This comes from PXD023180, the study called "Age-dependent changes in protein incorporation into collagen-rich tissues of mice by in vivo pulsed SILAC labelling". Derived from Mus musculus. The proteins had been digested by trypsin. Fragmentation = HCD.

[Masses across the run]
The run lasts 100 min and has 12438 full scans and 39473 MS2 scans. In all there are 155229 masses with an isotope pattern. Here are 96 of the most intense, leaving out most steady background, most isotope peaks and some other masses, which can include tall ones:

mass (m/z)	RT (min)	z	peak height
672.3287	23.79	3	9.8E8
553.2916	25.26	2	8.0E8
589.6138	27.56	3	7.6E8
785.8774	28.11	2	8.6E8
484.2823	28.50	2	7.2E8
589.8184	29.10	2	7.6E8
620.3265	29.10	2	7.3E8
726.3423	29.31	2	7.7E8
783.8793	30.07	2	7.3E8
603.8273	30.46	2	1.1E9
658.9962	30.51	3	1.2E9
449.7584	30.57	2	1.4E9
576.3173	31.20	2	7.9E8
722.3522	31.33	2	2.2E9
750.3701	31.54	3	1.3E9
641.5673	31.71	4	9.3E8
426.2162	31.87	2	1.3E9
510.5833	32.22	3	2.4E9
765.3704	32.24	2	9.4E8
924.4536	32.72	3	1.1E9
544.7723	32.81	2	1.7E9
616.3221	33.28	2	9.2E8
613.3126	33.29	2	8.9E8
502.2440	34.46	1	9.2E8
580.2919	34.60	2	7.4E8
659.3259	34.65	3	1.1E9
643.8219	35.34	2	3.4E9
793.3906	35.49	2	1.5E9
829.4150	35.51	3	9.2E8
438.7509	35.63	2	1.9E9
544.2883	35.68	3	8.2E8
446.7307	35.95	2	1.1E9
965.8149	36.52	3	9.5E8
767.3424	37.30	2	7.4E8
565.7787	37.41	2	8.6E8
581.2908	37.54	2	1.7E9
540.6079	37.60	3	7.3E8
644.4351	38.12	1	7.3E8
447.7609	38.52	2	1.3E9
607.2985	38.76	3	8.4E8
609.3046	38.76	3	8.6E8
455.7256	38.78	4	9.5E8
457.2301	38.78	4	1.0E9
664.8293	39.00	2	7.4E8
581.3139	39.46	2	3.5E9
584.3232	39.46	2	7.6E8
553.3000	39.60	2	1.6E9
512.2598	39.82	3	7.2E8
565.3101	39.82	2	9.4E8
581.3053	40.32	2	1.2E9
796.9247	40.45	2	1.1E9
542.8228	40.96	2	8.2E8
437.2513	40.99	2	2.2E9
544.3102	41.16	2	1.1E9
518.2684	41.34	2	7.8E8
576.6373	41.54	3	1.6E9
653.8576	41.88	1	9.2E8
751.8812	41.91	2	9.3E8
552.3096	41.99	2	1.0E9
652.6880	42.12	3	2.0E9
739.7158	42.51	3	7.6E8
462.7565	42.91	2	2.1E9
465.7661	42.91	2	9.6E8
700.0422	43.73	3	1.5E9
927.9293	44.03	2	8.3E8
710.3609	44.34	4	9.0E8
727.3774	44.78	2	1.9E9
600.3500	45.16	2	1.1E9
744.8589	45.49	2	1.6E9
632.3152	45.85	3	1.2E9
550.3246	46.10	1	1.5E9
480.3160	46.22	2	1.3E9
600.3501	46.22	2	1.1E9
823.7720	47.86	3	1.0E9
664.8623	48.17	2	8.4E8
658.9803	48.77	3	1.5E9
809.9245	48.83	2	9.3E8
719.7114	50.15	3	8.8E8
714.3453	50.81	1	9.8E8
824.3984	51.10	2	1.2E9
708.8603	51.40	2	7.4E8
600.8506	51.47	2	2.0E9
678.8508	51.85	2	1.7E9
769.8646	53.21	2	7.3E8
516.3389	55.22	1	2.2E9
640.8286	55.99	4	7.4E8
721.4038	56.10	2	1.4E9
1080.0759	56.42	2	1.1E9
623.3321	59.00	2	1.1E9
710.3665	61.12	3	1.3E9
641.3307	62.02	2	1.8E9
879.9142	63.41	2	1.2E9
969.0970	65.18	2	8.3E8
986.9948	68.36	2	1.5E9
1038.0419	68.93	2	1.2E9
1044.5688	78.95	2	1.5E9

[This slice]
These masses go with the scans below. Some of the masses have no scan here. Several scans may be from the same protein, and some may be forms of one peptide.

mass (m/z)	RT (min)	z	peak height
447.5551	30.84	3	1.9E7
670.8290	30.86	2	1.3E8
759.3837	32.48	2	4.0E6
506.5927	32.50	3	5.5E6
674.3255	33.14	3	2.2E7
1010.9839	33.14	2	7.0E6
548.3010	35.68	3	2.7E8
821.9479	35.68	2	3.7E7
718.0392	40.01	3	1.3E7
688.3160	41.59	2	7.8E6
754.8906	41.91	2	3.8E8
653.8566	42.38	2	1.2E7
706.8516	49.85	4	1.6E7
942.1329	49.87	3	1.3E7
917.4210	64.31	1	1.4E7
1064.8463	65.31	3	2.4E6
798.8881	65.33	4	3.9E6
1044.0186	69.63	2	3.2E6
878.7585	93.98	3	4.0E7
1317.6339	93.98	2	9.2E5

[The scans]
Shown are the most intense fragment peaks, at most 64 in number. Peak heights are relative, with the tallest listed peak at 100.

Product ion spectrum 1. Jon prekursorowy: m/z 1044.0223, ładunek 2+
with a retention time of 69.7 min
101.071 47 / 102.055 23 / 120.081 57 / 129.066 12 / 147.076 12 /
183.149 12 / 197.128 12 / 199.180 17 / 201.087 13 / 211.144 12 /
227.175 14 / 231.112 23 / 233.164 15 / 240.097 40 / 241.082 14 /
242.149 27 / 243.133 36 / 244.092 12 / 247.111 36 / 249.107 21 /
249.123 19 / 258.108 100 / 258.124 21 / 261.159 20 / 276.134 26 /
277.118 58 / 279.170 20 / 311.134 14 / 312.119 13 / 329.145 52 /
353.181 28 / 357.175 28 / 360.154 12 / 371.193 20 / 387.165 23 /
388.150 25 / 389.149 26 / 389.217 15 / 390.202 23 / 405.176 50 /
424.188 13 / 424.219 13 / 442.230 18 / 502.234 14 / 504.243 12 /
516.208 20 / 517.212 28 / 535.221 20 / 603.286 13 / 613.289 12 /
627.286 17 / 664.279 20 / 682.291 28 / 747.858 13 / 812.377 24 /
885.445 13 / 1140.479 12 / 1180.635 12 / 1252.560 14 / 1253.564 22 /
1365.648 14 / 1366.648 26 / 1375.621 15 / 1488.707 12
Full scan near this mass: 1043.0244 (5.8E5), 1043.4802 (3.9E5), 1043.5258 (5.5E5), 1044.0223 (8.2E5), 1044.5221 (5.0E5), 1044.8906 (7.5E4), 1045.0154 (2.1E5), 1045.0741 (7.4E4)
Assigned peaks:
  101.07 Q immonium
  243.13 b2
  353.18 b3-H2O
  102.06 a1
  371.19 b3
  442.23 b4
  1375.62 y11
  424.22 b4-H2O
  1488.71 y12
  504.24 y4
Matches:
- ELQARIEELEEEIEAER selected as M+1 (30%)
- ELQARIEELEEELEAER selected as M+1 (30%)
- anything else (40%)
These differ only by I and L, which have the same mass.
Source protein: Myosin-4 (Myh4, Q5SX39) (or a close relative), if the peptide is right

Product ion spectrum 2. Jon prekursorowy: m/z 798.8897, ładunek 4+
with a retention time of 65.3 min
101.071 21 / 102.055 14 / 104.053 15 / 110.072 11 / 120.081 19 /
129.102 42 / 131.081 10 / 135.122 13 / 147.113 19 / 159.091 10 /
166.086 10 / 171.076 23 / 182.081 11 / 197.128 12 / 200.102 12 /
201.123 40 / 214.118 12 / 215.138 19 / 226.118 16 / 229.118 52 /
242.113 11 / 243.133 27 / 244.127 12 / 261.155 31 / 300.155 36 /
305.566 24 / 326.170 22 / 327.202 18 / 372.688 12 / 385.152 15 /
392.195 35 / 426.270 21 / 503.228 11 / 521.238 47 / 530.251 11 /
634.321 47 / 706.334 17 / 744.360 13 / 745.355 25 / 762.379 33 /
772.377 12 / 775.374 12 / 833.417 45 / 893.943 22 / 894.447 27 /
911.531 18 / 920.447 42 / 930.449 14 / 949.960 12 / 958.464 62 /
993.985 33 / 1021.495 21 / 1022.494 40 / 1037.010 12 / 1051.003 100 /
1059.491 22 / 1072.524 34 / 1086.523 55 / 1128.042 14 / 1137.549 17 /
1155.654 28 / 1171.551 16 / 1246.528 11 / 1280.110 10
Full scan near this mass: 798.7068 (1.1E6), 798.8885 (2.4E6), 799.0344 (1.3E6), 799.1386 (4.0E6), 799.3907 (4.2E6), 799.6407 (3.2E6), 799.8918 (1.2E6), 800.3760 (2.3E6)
Assigned peaks:
  1051.00 b19++
  958.46 b16++
  1086.52 b20++
  229.12 DL internal
  634.32 y5
  521.24 y4
  833.42 y7
  129.10 y1-H2O
  920.45 y8
  201.12 LS internal
  1022.49 b18++
  392.20 y3
  993.99 b17++
  762.38 y6
  261.16 y2
  894.45 b15++ 13C
  243.13 EL internal
  745.36 y6-NH3
  1059.49 b9
  893.94 b15++
  101.07 Q immonium
  1021.50 y9
  147.11 y1
  215.14 EL-CO internal
  1171.55 b22-H2O++
  104.05 M immonium
  930.45 b8
  102.06 E immonium
  1128.04 b21-H2O++
  372.69 y6-H2O++
  200.10 AQ internal
  244.13 y2-NH3
  530.25 b9++
  503.23 y4-H2O
  131.08 y2++
  1280.11 b24++
Matches:
- SDLSRELEEISERLEEAGGATSAQIEMNK (98%)
Source protein: Myosin-4 (Myh4, Q5SX39) (or a close relative)

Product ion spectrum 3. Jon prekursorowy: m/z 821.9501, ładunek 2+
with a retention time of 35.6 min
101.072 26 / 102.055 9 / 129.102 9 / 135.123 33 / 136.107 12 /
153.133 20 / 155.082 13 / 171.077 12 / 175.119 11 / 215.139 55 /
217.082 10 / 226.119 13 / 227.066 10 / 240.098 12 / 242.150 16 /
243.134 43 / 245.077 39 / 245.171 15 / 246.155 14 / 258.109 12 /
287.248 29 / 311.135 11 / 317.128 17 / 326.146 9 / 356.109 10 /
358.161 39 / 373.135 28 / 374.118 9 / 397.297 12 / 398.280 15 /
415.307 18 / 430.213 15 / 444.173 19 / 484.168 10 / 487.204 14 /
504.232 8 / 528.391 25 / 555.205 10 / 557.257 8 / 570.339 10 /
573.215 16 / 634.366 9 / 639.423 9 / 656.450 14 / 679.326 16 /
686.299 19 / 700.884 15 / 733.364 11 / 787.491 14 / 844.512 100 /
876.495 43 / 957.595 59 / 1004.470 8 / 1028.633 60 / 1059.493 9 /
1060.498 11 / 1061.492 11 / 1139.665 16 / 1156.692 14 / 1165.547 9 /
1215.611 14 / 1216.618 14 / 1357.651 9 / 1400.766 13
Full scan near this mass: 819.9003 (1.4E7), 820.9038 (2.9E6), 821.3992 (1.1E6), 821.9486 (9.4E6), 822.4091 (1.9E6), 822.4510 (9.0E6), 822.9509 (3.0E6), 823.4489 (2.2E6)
Assigned peaks:
  844.51 y7
  1028.63 y9
  957.60 y8
  215.14 a2
  243.13 b2
  358.16 b3
  245.08 ED internal
  135.12 y1-H2O
  287.25 y2
  373.14 DEQ internal
  101.07 Q immonium
  528.39 y4
  153.13 y1
  444.17 DEQA internal
  686.30 b6
  415.31 y3
  317.13 GMQ internal
  242.15 QL internal
  1139.67 y10-NH3
  430.21 LGMQ internal
  398.28 y3-NH3
  700.88 y12++
  787.49 y6
  656.45 y5
  487.20 b4
  1156.69 y10
  1400.77 y12
  397.30 y3-H2O
  240.10 EQ-H2O internal
  136.11 y1-NH3
  258.11 EQ internal
  570.34 y10-NH3++
  356.11 EDE-H2O internal
  227.07 ED-H2O internal
  217.08 ED-CO internal
  374.12 EDE internal
  639.42 y5-NH3
  102.06 E immonium
  634.37 y11-H2O++
Matches:
- IEDEQALGMQLQK[+6.0201]K[+6.0201] (99%)
Source protein: Myosin-4 (Myh4, Q5SX39) (or a close relative)

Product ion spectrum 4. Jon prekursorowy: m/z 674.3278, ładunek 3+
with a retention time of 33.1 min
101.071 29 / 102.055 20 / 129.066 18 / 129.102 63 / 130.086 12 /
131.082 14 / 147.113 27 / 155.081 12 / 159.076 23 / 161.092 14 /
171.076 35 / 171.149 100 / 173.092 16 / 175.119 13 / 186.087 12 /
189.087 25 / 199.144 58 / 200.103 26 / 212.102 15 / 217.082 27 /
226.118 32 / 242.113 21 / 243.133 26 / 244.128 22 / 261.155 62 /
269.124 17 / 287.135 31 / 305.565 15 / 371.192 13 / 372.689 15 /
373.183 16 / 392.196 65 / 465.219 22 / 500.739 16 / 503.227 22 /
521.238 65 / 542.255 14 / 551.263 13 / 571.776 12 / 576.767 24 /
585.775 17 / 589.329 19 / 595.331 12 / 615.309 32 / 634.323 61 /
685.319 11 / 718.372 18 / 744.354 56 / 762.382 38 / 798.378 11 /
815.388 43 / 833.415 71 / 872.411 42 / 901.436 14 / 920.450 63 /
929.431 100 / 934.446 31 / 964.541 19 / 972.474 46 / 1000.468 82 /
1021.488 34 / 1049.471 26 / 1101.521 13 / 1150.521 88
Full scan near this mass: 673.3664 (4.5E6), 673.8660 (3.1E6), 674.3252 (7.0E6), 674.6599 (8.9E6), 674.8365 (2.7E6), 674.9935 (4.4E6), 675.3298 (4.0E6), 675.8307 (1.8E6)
Compared with scan 2, this peptide measures about 1171.57 Da lighter. The peaks in common include scan 2's y2, y2++, y3, y4, y5, y6, y7 and y8. Moved by the same mass, divided by the ion's charge: that scan's b19++ to 465.22 (b9++ here), b20++ to 500.74 (b10++ here).
Assigned peaks:
  929.43 b9
  1000.47 b10
  833.42 y7
  521.24 y4
  392.20 y3
  920.45 y8
  129.10 y1-H2O
  261.16 y2
  634.32 y5
  744.35 b6
  972.47 a10
  815.39 b7
  872.41 b8
  762.38 y6
  615.31 b5
  287.14 SAQ internal
  101.07 Q immonium
  147.11 y1
  217.08 b2
  200.10 AQ internal
  243.13 LE internal
  189.09 a2
  159.08 SA internal
  465.22 b9++
  244.13 y2-NH3
  503.23 y4-H2O
  102.06 E immonium
  129.07 AG internal
  585.78 b12-H2O++
  269.12 SAQ-H2O internal
  500.74 b10++
  373.18 b3
  173.09 AT internal
  372.69 y6-H2O++
  131.08 y2++
  901.44 a9
  542.26 b11-H2O++
  551.26 b11++
  1101.52 b11
  371.19 QIE internal
  130.09 y1-NH3
  155.08 AT-H2O internal
  186.09 AGG internal
  685.32 b14-H2O++
Matches:
- SERLEEAGGATSAQIEMNK (99%)
Source protein: Myosin-4 (Myh4, Q5SX39) (or a close relative)

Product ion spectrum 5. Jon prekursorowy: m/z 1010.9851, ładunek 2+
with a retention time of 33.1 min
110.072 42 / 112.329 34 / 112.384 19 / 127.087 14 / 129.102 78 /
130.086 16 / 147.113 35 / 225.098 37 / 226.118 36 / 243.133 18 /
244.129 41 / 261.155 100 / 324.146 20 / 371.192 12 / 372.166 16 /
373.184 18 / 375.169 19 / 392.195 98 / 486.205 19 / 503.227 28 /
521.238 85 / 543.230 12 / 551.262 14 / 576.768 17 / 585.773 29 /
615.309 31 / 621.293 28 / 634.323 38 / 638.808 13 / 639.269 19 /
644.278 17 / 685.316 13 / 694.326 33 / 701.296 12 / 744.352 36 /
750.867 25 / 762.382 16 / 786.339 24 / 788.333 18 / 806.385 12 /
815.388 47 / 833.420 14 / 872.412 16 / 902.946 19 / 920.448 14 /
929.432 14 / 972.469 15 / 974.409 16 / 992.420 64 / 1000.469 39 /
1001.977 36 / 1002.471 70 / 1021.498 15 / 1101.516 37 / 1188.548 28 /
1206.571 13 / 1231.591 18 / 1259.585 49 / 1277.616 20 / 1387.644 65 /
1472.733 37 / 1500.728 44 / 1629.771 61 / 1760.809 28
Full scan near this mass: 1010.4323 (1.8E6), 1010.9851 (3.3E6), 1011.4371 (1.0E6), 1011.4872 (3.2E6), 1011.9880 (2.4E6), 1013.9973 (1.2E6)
The same neutral mass as scan 4, in a different charge state and at about the same time. The peaks in common include scan 4's y1, y2, y3, y4, y5, y6, y7 and y8.
Assigned peaks:
  261.16 y2
  392.20 y3
  521.24 y4
  129.10 y1-H2O
  1002.47 precursor-NH3++
  1387.64 b14
  1629.77 b16
  1259.59 b13
  815.39 b7
  1500.73 b15
  244.13 y2-NH3
  1000.47 b10
  634.32 y5
  1472.73 a15
  1101.52 b11
  744.35 b6
  1001.98 precursor-H2O++
  147.11 y1
  694.33 b14++
  615.31 b5
  585.77 b12-H2O++
  1760.81 b17
  621.29 b13-H2O++
  503.23 y4-H2O
  1188.55 b12
  750.87 b15++
  1277.62 y13
  902.95 y17++
  375.17 y3-NH3
  373.18 b3
  243.13 LE internal
  1231.59 a13
  872.41 b8
  762.38 y6
  130.09 y1-NH3
  1021.50 y9
  972.47 a10
  929.43 b9
  833.42 y7
  920.45 y8
  551.26 b11++
  1206.57 y12
  685.32 b14-H2O++
  371.19 QIE internal
  806.39 b16-H2O++
Matches:
- SERLEEAGGATSAQIEMNK (99%)
Source protein: Myosin-4 (Myh4, Q5SX39) (or a close relative)

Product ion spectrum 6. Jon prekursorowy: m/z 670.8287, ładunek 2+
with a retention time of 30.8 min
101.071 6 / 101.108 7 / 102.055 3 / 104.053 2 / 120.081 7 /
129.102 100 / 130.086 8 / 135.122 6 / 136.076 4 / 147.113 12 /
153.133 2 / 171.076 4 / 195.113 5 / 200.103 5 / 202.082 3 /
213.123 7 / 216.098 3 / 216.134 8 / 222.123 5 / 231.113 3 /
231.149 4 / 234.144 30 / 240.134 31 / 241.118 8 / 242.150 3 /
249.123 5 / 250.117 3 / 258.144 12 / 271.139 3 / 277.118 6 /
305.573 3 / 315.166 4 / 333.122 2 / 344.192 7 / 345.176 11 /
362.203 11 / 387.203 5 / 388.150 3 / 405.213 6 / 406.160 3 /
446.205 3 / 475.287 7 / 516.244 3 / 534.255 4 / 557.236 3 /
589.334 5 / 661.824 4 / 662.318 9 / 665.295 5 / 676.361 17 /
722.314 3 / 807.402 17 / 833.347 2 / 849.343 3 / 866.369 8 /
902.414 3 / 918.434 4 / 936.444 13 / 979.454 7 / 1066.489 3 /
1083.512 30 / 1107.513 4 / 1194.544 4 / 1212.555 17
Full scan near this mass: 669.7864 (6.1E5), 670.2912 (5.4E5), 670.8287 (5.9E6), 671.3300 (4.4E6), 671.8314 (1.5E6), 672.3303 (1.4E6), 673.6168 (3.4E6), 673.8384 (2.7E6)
Assigned peaks:
  129.10 y1-H2O
  240.13 b2-H2O
  1083.51 y9
  234.14 y2
  807.40 y7
  1212.56 y10
  676.36 y6
  936.44 y8
  147.11 y1
  258.14 b2
  362.20 y3
  345.18 y3-NH3
  662.32 precursor-NH3++
  866.37 b7
  130.09 y1-NH3
  216.13 y2-H2O
  241.12 b2-NH3
  344.19 y3-H2O
  475.29 y4
  979.45 b8
  101.11 a1
  120.08 F immonium
  405.21 b3
  101.07 Q immonium
  277.12 EF internal
  589.33 y5
  387.20 b3-H2O
  665.30 b5
  249.12 EF-CO internal
  1194.54 b10
  534.26 b4
  661.82 precursor-H2O++
  315.17 SNL internal
  1107.51 b9
  918.43 y8-H2O
  202.08 SN internal
  102.06 E immonium
  446.21 MSNL internal
  388.15 EFE-H2O internal
  216.10 QS internal
  849.34 b7-NH3
  406.16 EFE internal
  1066.49 y9-NH3
  242.15 LQ internal
  516.24 b4-H2O
  333.12 MSN internal
  104.05 M immonium
Matches:
- KEFEMSNLQSK (99%)
Source protein: Myosin-4 (Myh4, Q5SX39) (or a close relative)

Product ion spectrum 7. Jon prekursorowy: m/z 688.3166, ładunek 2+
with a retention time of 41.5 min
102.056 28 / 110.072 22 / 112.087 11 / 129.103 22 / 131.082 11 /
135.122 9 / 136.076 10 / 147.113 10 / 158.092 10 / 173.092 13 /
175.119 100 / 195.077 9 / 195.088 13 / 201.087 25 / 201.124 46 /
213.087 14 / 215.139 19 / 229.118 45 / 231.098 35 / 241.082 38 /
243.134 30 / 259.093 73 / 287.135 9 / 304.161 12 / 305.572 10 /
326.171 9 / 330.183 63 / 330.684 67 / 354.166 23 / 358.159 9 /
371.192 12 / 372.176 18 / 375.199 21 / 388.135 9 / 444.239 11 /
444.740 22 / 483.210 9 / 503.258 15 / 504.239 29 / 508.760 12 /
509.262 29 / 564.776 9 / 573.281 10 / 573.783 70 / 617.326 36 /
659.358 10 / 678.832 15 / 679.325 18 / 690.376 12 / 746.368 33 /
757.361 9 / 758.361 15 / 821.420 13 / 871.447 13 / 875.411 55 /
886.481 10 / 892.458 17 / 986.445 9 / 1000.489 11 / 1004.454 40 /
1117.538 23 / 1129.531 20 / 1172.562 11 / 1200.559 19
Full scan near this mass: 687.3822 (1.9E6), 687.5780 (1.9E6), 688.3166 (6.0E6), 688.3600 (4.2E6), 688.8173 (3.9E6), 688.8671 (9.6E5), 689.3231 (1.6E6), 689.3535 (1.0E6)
Assigned peaks:
  175.12 y1
  259.09 b2
  875.41 y7
  1004.45 y8
  241.08 b2-H2O
  617.33 y5
  231.10 a2
  746.37 y6
  243.13 EL internal
  504.24 y4
  102.06 a1
  201.09 EA internal
  354.17 b3-H2O
  1117.54 y9
  375.20 y3
  215.14 EL-CO internal
  372.18 b3
  173.09 EA-CO internal
  304.16 y2
  112.09 R-NH3 immonium
  158.09 y1-NH3
  483.21 b4-H2O
  986.45 y8-H2O
  287.14 y2-NH3
  388.14 EEE internal
Matches:
- EELEEEIEAER (50%)
- EELEEELEAER (50%)
These differ only by I and L, which have the same mass.
Source protein: Myosin-4 (Myh4, Q5SX39) (or a close relative)

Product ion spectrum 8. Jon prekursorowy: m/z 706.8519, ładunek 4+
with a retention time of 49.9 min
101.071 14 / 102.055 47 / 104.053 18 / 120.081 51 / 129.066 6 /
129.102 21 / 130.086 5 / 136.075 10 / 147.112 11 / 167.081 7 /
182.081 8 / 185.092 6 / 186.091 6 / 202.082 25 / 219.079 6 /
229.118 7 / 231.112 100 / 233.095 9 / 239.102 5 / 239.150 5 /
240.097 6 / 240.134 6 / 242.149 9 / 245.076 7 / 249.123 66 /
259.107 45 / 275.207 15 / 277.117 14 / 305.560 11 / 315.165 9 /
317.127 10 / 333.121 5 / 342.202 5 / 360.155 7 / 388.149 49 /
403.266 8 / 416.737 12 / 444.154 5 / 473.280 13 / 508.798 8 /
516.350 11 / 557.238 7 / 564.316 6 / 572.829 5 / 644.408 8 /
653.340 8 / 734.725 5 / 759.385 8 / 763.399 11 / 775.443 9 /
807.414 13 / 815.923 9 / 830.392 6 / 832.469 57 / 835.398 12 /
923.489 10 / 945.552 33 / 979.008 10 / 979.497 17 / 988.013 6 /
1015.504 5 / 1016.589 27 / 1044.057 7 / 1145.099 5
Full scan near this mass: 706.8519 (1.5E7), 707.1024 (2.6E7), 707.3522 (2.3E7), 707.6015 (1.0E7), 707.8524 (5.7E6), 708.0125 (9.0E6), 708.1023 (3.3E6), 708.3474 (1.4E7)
Assigned peaks:
  249.12 a2
  832.47 y7
  120.08 F immonium
  388.15 b3-H2O
  102.06 a1
  259.11 b2-H2O
  945.55 y8
  1016.59 y9
  202.08 SN internal
  129.10 y1-H2O
  104.05 M immonium
  275.21 y2
  101.07 Q immonium
  277.12 b2
  473.28 y8++
  807.41 y14-NH3++
  416.74 y7++
  763.40 y20+++
  147.11 y1
  516.35 y4
  979.01 y17-NH3++
  923.49 y16++
  317.13 GMQ internal
  815.92 y14++
  242.15 LQ internal
  315.17 SNL internal
  775.44 y6
  508.80 y9++
  644.41 y5
  403.27 y3
  759.39 y13++
  245.08 ED internal
  1044.06 y18++
  219.08 MS internal
  564.32 y10-NH3++
  572.83 y10++
  130.09 y1-NH3
  333.12 MSN internal
Matches:
- EFEMSNLQSKIEDEQALGMQLQKK (99%)
Source protein: Myosin-4 (Myh4, Q5SX39) (or a close relative)

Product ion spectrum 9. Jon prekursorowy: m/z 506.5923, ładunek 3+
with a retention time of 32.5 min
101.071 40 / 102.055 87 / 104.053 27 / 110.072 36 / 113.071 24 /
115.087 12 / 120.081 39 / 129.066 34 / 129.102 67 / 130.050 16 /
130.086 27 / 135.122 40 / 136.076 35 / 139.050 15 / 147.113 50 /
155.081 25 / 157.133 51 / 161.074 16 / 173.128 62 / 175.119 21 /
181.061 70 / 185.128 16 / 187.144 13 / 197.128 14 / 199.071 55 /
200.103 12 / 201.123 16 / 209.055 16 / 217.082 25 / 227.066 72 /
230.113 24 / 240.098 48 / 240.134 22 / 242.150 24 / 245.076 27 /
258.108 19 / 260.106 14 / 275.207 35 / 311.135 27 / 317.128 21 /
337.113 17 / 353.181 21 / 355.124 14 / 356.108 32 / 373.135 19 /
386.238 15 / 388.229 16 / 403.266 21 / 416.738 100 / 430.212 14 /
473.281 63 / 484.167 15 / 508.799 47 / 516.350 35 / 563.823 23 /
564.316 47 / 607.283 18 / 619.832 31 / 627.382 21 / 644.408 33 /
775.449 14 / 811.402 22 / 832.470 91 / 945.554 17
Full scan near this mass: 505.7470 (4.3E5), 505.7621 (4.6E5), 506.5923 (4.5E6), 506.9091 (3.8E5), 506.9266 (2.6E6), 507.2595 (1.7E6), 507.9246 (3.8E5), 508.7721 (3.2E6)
Compared with scan 8, this peptide measures about 1306.62 Da lighter. Recurring here: that scan's y4, y5, y6, y7, y7++, y8, y8++ and y9++.
Assigned peaks:
  416.74 y7++
  832.47 y7
  102.06 a1
  227.07 b2-H2O
  129.10 y1-H2O
  473.28 y8++
  157.13 AL-CO internal
  147.11 y1
  240.10 EQ-H2O internal
  564.32 y10-NH3++
  508.80 y9++
  101.07 Q immonium
  275.21 y2
  516.35 y4
  644.41 y5
  356.11 b3-H2O
  245.08 b2
  130.09 y1-NH3
  104.05 M immonium
  217.08 a2
  242.15 QL internal
  230.11 EQ-CO internal
  403.27 y3
  317.13 GMQ internal
  627.38 y5-NH3
  258.11 EQ internal
  373.14 DEQ internal
  945.55 y8
  185.13 AL internal
  388.23 y6++
  484.17 b4-H2O
  386.24 y3-NH3
  430.21 LGMQ internal
  260.11 MQ internal
  775.45 y6
  355.12 DEQ-H2O internal
  200.10 QA internal
Matches:
- EDEQALGMQLQKK (99%)
Source protein: Myosin-4 (Myh4, Q5SX39) (or a close relative)

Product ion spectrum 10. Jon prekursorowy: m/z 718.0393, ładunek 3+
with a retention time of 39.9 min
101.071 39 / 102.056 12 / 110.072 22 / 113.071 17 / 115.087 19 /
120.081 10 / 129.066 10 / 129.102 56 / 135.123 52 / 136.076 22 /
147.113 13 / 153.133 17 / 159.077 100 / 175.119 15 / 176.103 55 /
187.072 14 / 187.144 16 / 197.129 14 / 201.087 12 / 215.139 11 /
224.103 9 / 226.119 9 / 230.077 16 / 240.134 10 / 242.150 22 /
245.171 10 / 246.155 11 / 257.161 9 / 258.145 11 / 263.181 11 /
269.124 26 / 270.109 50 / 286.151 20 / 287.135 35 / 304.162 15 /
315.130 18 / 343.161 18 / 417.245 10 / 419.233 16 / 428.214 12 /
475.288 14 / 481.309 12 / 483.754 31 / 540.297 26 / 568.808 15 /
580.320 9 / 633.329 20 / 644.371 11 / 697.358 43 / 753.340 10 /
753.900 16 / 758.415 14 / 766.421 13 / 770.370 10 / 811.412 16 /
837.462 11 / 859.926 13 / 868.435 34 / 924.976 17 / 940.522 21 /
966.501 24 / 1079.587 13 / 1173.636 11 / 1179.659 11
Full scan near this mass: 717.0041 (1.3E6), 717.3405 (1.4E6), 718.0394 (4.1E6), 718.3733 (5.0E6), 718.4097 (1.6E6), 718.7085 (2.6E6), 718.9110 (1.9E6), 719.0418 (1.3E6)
Assigned peaks:
  159.08 y1-NH3
  129.10 b2++
  176.10 y1
  697.36 b13++
  101.07 Q immonium
  287.14 y2-NH3
  868.44 b16++
  483.75 b9++
  540.30 b10++
  966.50 b9
  242.15 QI internal
  110.07 H immonium
  633.33 b12++
  286.15 y2-H2O
  343.16 IDN internal
  315.13 GEQ internal
  924.98 b17++
  419.23 b8++
  230.08 DN internal
  811.41 b15++
  753.90 b14++
  304.16 y2
  568.81 b11++
  187.07 AD internal
  1079.59 b10
  766.42 b7
  859.93 b16-NH3++
  428.21 LGEQ internal
  102.06 E immonium
  201.09 AE internal
  258.15 SVA internal
  837.46 b8
  240.13 SVA-H2O internal
  417.25 y3
  580.32 b5
Matches:
- KKHADSVAELGEQIDNLQR[+0.9840] (90%)
Source protein: Myosin-4 (Myh4, Q5SX39) (or a close relative)

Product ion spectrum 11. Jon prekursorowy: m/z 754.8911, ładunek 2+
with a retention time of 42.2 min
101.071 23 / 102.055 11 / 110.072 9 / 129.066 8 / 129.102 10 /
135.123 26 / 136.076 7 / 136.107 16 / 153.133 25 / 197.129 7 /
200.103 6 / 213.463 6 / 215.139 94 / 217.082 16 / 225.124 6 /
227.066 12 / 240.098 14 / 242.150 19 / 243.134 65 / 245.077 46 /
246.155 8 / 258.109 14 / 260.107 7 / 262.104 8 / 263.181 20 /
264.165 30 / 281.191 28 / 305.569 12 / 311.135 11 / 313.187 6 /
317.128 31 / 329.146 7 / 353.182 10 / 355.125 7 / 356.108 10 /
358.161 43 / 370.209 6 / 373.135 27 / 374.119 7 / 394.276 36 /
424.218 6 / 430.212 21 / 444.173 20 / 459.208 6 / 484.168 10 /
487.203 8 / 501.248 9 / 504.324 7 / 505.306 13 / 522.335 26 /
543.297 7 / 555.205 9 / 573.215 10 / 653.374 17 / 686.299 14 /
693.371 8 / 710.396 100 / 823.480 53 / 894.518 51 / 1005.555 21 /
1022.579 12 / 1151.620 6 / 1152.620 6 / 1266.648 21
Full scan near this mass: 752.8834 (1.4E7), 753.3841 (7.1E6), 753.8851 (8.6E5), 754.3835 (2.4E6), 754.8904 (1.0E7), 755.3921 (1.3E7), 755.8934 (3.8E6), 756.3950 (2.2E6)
Against scan 3, this peptide measures about 134.12 Da lighter. Recurring here: scan 3's b2, b3, b4, b6 and y1. Moved by the same mass: scan 3's y3 to 281.19 (y2 here), y4 to 394.28 (y3 here), y5 to 522.34 (y4 here), y6 to 653.37 (y5 here), y7 to 710.40 (y6 here).
Assigned peaks:
  710.40 y6
  215.14 a2
  243.13 b2
  823.48 y7
  894.52 y8
  245.08 ED internal
  358.16 b3
  394.28 y3
  317.13 GMQ internal
  264.17 y2-NH3
  281.19 y2
  373.14 DEQ internal
  522.34 y4
  135.12 y1-H2O
  153.13 y1
  101.07 Q immonium
  430.21 LGMQ internal
  1005.56 y9-NH3
  1266.65 y11
  263.18 y2-H2O
  444.17 DEQA internal
  242.15 QL internal
  653.37 y5
  217.08 ED-CO internal
  136.11 y1-NH3
  258.11 EQ internal
  240.10 EQ-H2O internal
  686.30 b6
  505.31 y4-NH3
  1022.58 y9
  227.07 ED-H2O internal
  102.06 E immonium
  311.14 EQA-H2O internal
  356.11 EDE-H2O internal
  501.25 MQLQ internal
  487.20 b4
  693.37 y6-NH3
  355.13 DEQ-H2O internal
  260.11 MQ internal
  504.32 y4-H2O
  374.12 EDE internal
  329.15 EQA internal
  1152.62 y10 13C
  225.12 b2-H2O
  313.19 QAL internal
  370.21 QLQ internal
  1151.62 y10
  200.10 QA internal
  459.21 a4
Matches:
- IEDEQALGMQLQK[+6.0201] (99%)
Source protein: Myosin-4 (Myh4, Q5SX39) (or a close relative)

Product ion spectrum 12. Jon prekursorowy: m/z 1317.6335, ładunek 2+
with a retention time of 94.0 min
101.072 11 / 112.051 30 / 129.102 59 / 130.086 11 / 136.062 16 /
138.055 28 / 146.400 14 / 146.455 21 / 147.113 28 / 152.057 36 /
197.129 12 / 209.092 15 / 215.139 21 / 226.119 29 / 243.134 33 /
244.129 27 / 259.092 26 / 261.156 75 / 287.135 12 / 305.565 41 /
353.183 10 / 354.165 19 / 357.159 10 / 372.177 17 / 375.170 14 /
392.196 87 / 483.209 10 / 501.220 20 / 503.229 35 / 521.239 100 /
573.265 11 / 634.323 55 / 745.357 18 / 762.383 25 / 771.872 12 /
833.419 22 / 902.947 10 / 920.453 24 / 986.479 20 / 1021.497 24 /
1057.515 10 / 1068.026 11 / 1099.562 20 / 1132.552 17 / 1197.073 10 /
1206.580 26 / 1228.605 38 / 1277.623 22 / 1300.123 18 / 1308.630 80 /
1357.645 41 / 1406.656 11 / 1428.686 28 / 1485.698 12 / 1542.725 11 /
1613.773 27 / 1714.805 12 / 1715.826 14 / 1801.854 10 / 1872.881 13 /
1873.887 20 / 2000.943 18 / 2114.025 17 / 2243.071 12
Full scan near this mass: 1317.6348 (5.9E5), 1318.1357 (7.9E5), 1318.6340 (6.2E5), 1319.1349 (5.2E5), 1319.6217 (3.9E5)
Relative to scan 2, the neutral mass is about 558.28 Da lighter. The peaks in common include scan 2's y2, y3, y4, y5, y6, y7, y8 and y9. Moved by the same mass, divided by the ion's charge: that scan's b8 to 372.18 (b3 here), b9 to 501.22 (b4 here), b19++ to 771.87 (b14++ here).
Assigned peaks:
  521.24 y4
  392.20 y3
  1308.63 precursor-H2O++
  261.16 y2
  129.10 y1-H2O
  634.32 y5
  1357.65 b11
  1228.61 b10
  503.23 y4-H2O
  243.13 b2
  147.11 y1
  1428.69 b12
  1613.77 b15
  244.13 y2-NH3
  259.09 EE internal
  1206.58 y12
  762.38 y6
  1021.50 y9
  920.45 y8
  1277.62 y13
  833.42 y7
  215.14 a2
  986.48 b8
  501.22 b4
  1873.89 b18 13C
  1099.56 b9
  354.17 b3-H2O
  2000.94 b19
  745.36 y6-NH3
  372.18 b3
  2114.03 b20
  375.17 y3-NH3
  1872.88 b18
  771.87 b14++
  287.14 SAQ internal
  1485.70 b13
  2243.07 b21
  1714.81 b16
  101.07 Q immonium
  1406.66 y14
  130.09 y1-NH3
  1542.73 b14
  483.21 b4-H2O
  1057.52 b20++
  1801.85 b17
  902.95 y17++
Matches:
- ELEEISERLEEAGGATSAQIEMNK (98%)
Source protein: Myosin-4 (Myh4, Q5SX39) (or a close relative)

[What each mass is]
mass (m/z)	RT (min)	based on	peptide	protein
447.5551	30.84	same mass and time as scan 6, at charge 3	KEFEMSNLQSK	Myh4 (or a close relative)
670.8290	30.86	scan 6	KEFEMSNLQSK	Myh4 (or a close relative)
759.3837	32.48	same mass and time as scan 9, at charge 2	EDEQALGMQLQKK	Myh4 (or a close relative)
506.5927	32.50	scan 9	EDEQALGMQLQKK	Myh4 (or a close relative)
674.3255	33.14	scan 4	SERLEEAGGATSAQIEMNK	Myh4 (or a close relative)
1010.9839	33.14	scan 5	SERLEEAGGATSAQIEMNK	Myh4 (or a close relative)
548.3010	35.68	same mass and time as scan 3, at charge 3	IEDEQALGMQLQK[+6.0201]K[+6.0201]	Myh4 (or a close relative)
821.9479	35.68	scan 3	IEDEQALGMQLQK[+6.0201]K[+6.0201]	Myh4 (or a close relative)
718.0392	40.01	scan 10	KKHADSVAELGEQIDNLQR[+0.9840]	Myh4 (or a close relative)
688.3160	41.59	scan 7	EELEEEIEAER (I or L uncertain)	Myh4 (or a close relative)
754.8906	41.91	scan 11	IEDEQALGMQLQK[+6.0201]	Myh4 (or a close relative)
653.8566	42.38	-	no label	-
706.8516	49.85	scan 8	EFEMSNLQSKIEDEQALGMQLQKK	Myh4 (or a close relative)
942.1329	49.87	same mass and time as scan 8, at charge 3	EFEMSNLQSKIEDEQALGMQLQKK	Myh4 (or a close relative)
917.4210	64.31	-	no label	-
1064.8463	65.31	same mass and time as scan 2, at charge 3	SDLSRELEEISERLEEAGGATSAQIEMNK	Myh4 (or a close relative)
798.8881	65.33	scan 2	SDLSRELEEISERLEEAGGATSAQIEMNK	Myh4 (or a close relative)
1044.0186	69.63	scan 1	ELQARIEELEEEIEAER selected as M+1 (only a guess)	Myh4 (or a close relative), if the peptide is right
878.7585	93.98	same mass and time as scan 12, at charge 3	ELEEISERLEEAGGATSAQIEMNK	Myh4 (or a close relative)
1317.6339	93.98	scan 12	ELEEISERLEEAGGATSAQIEMNK	Myh4 (or a close relative)

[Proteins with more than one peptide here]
- Scans 2, 3, 4, 5, 6, 7, 8, 9, 10, 11 and 12: 10 peptides of Myosin-4 (Myh4, Q5SX39). These scans cover residues 1087-1111, 1120-1130, 1141-1169 and 1198-1216 of its 1939 residues. Each could also come from a close relative. Scan 1 may belong here too.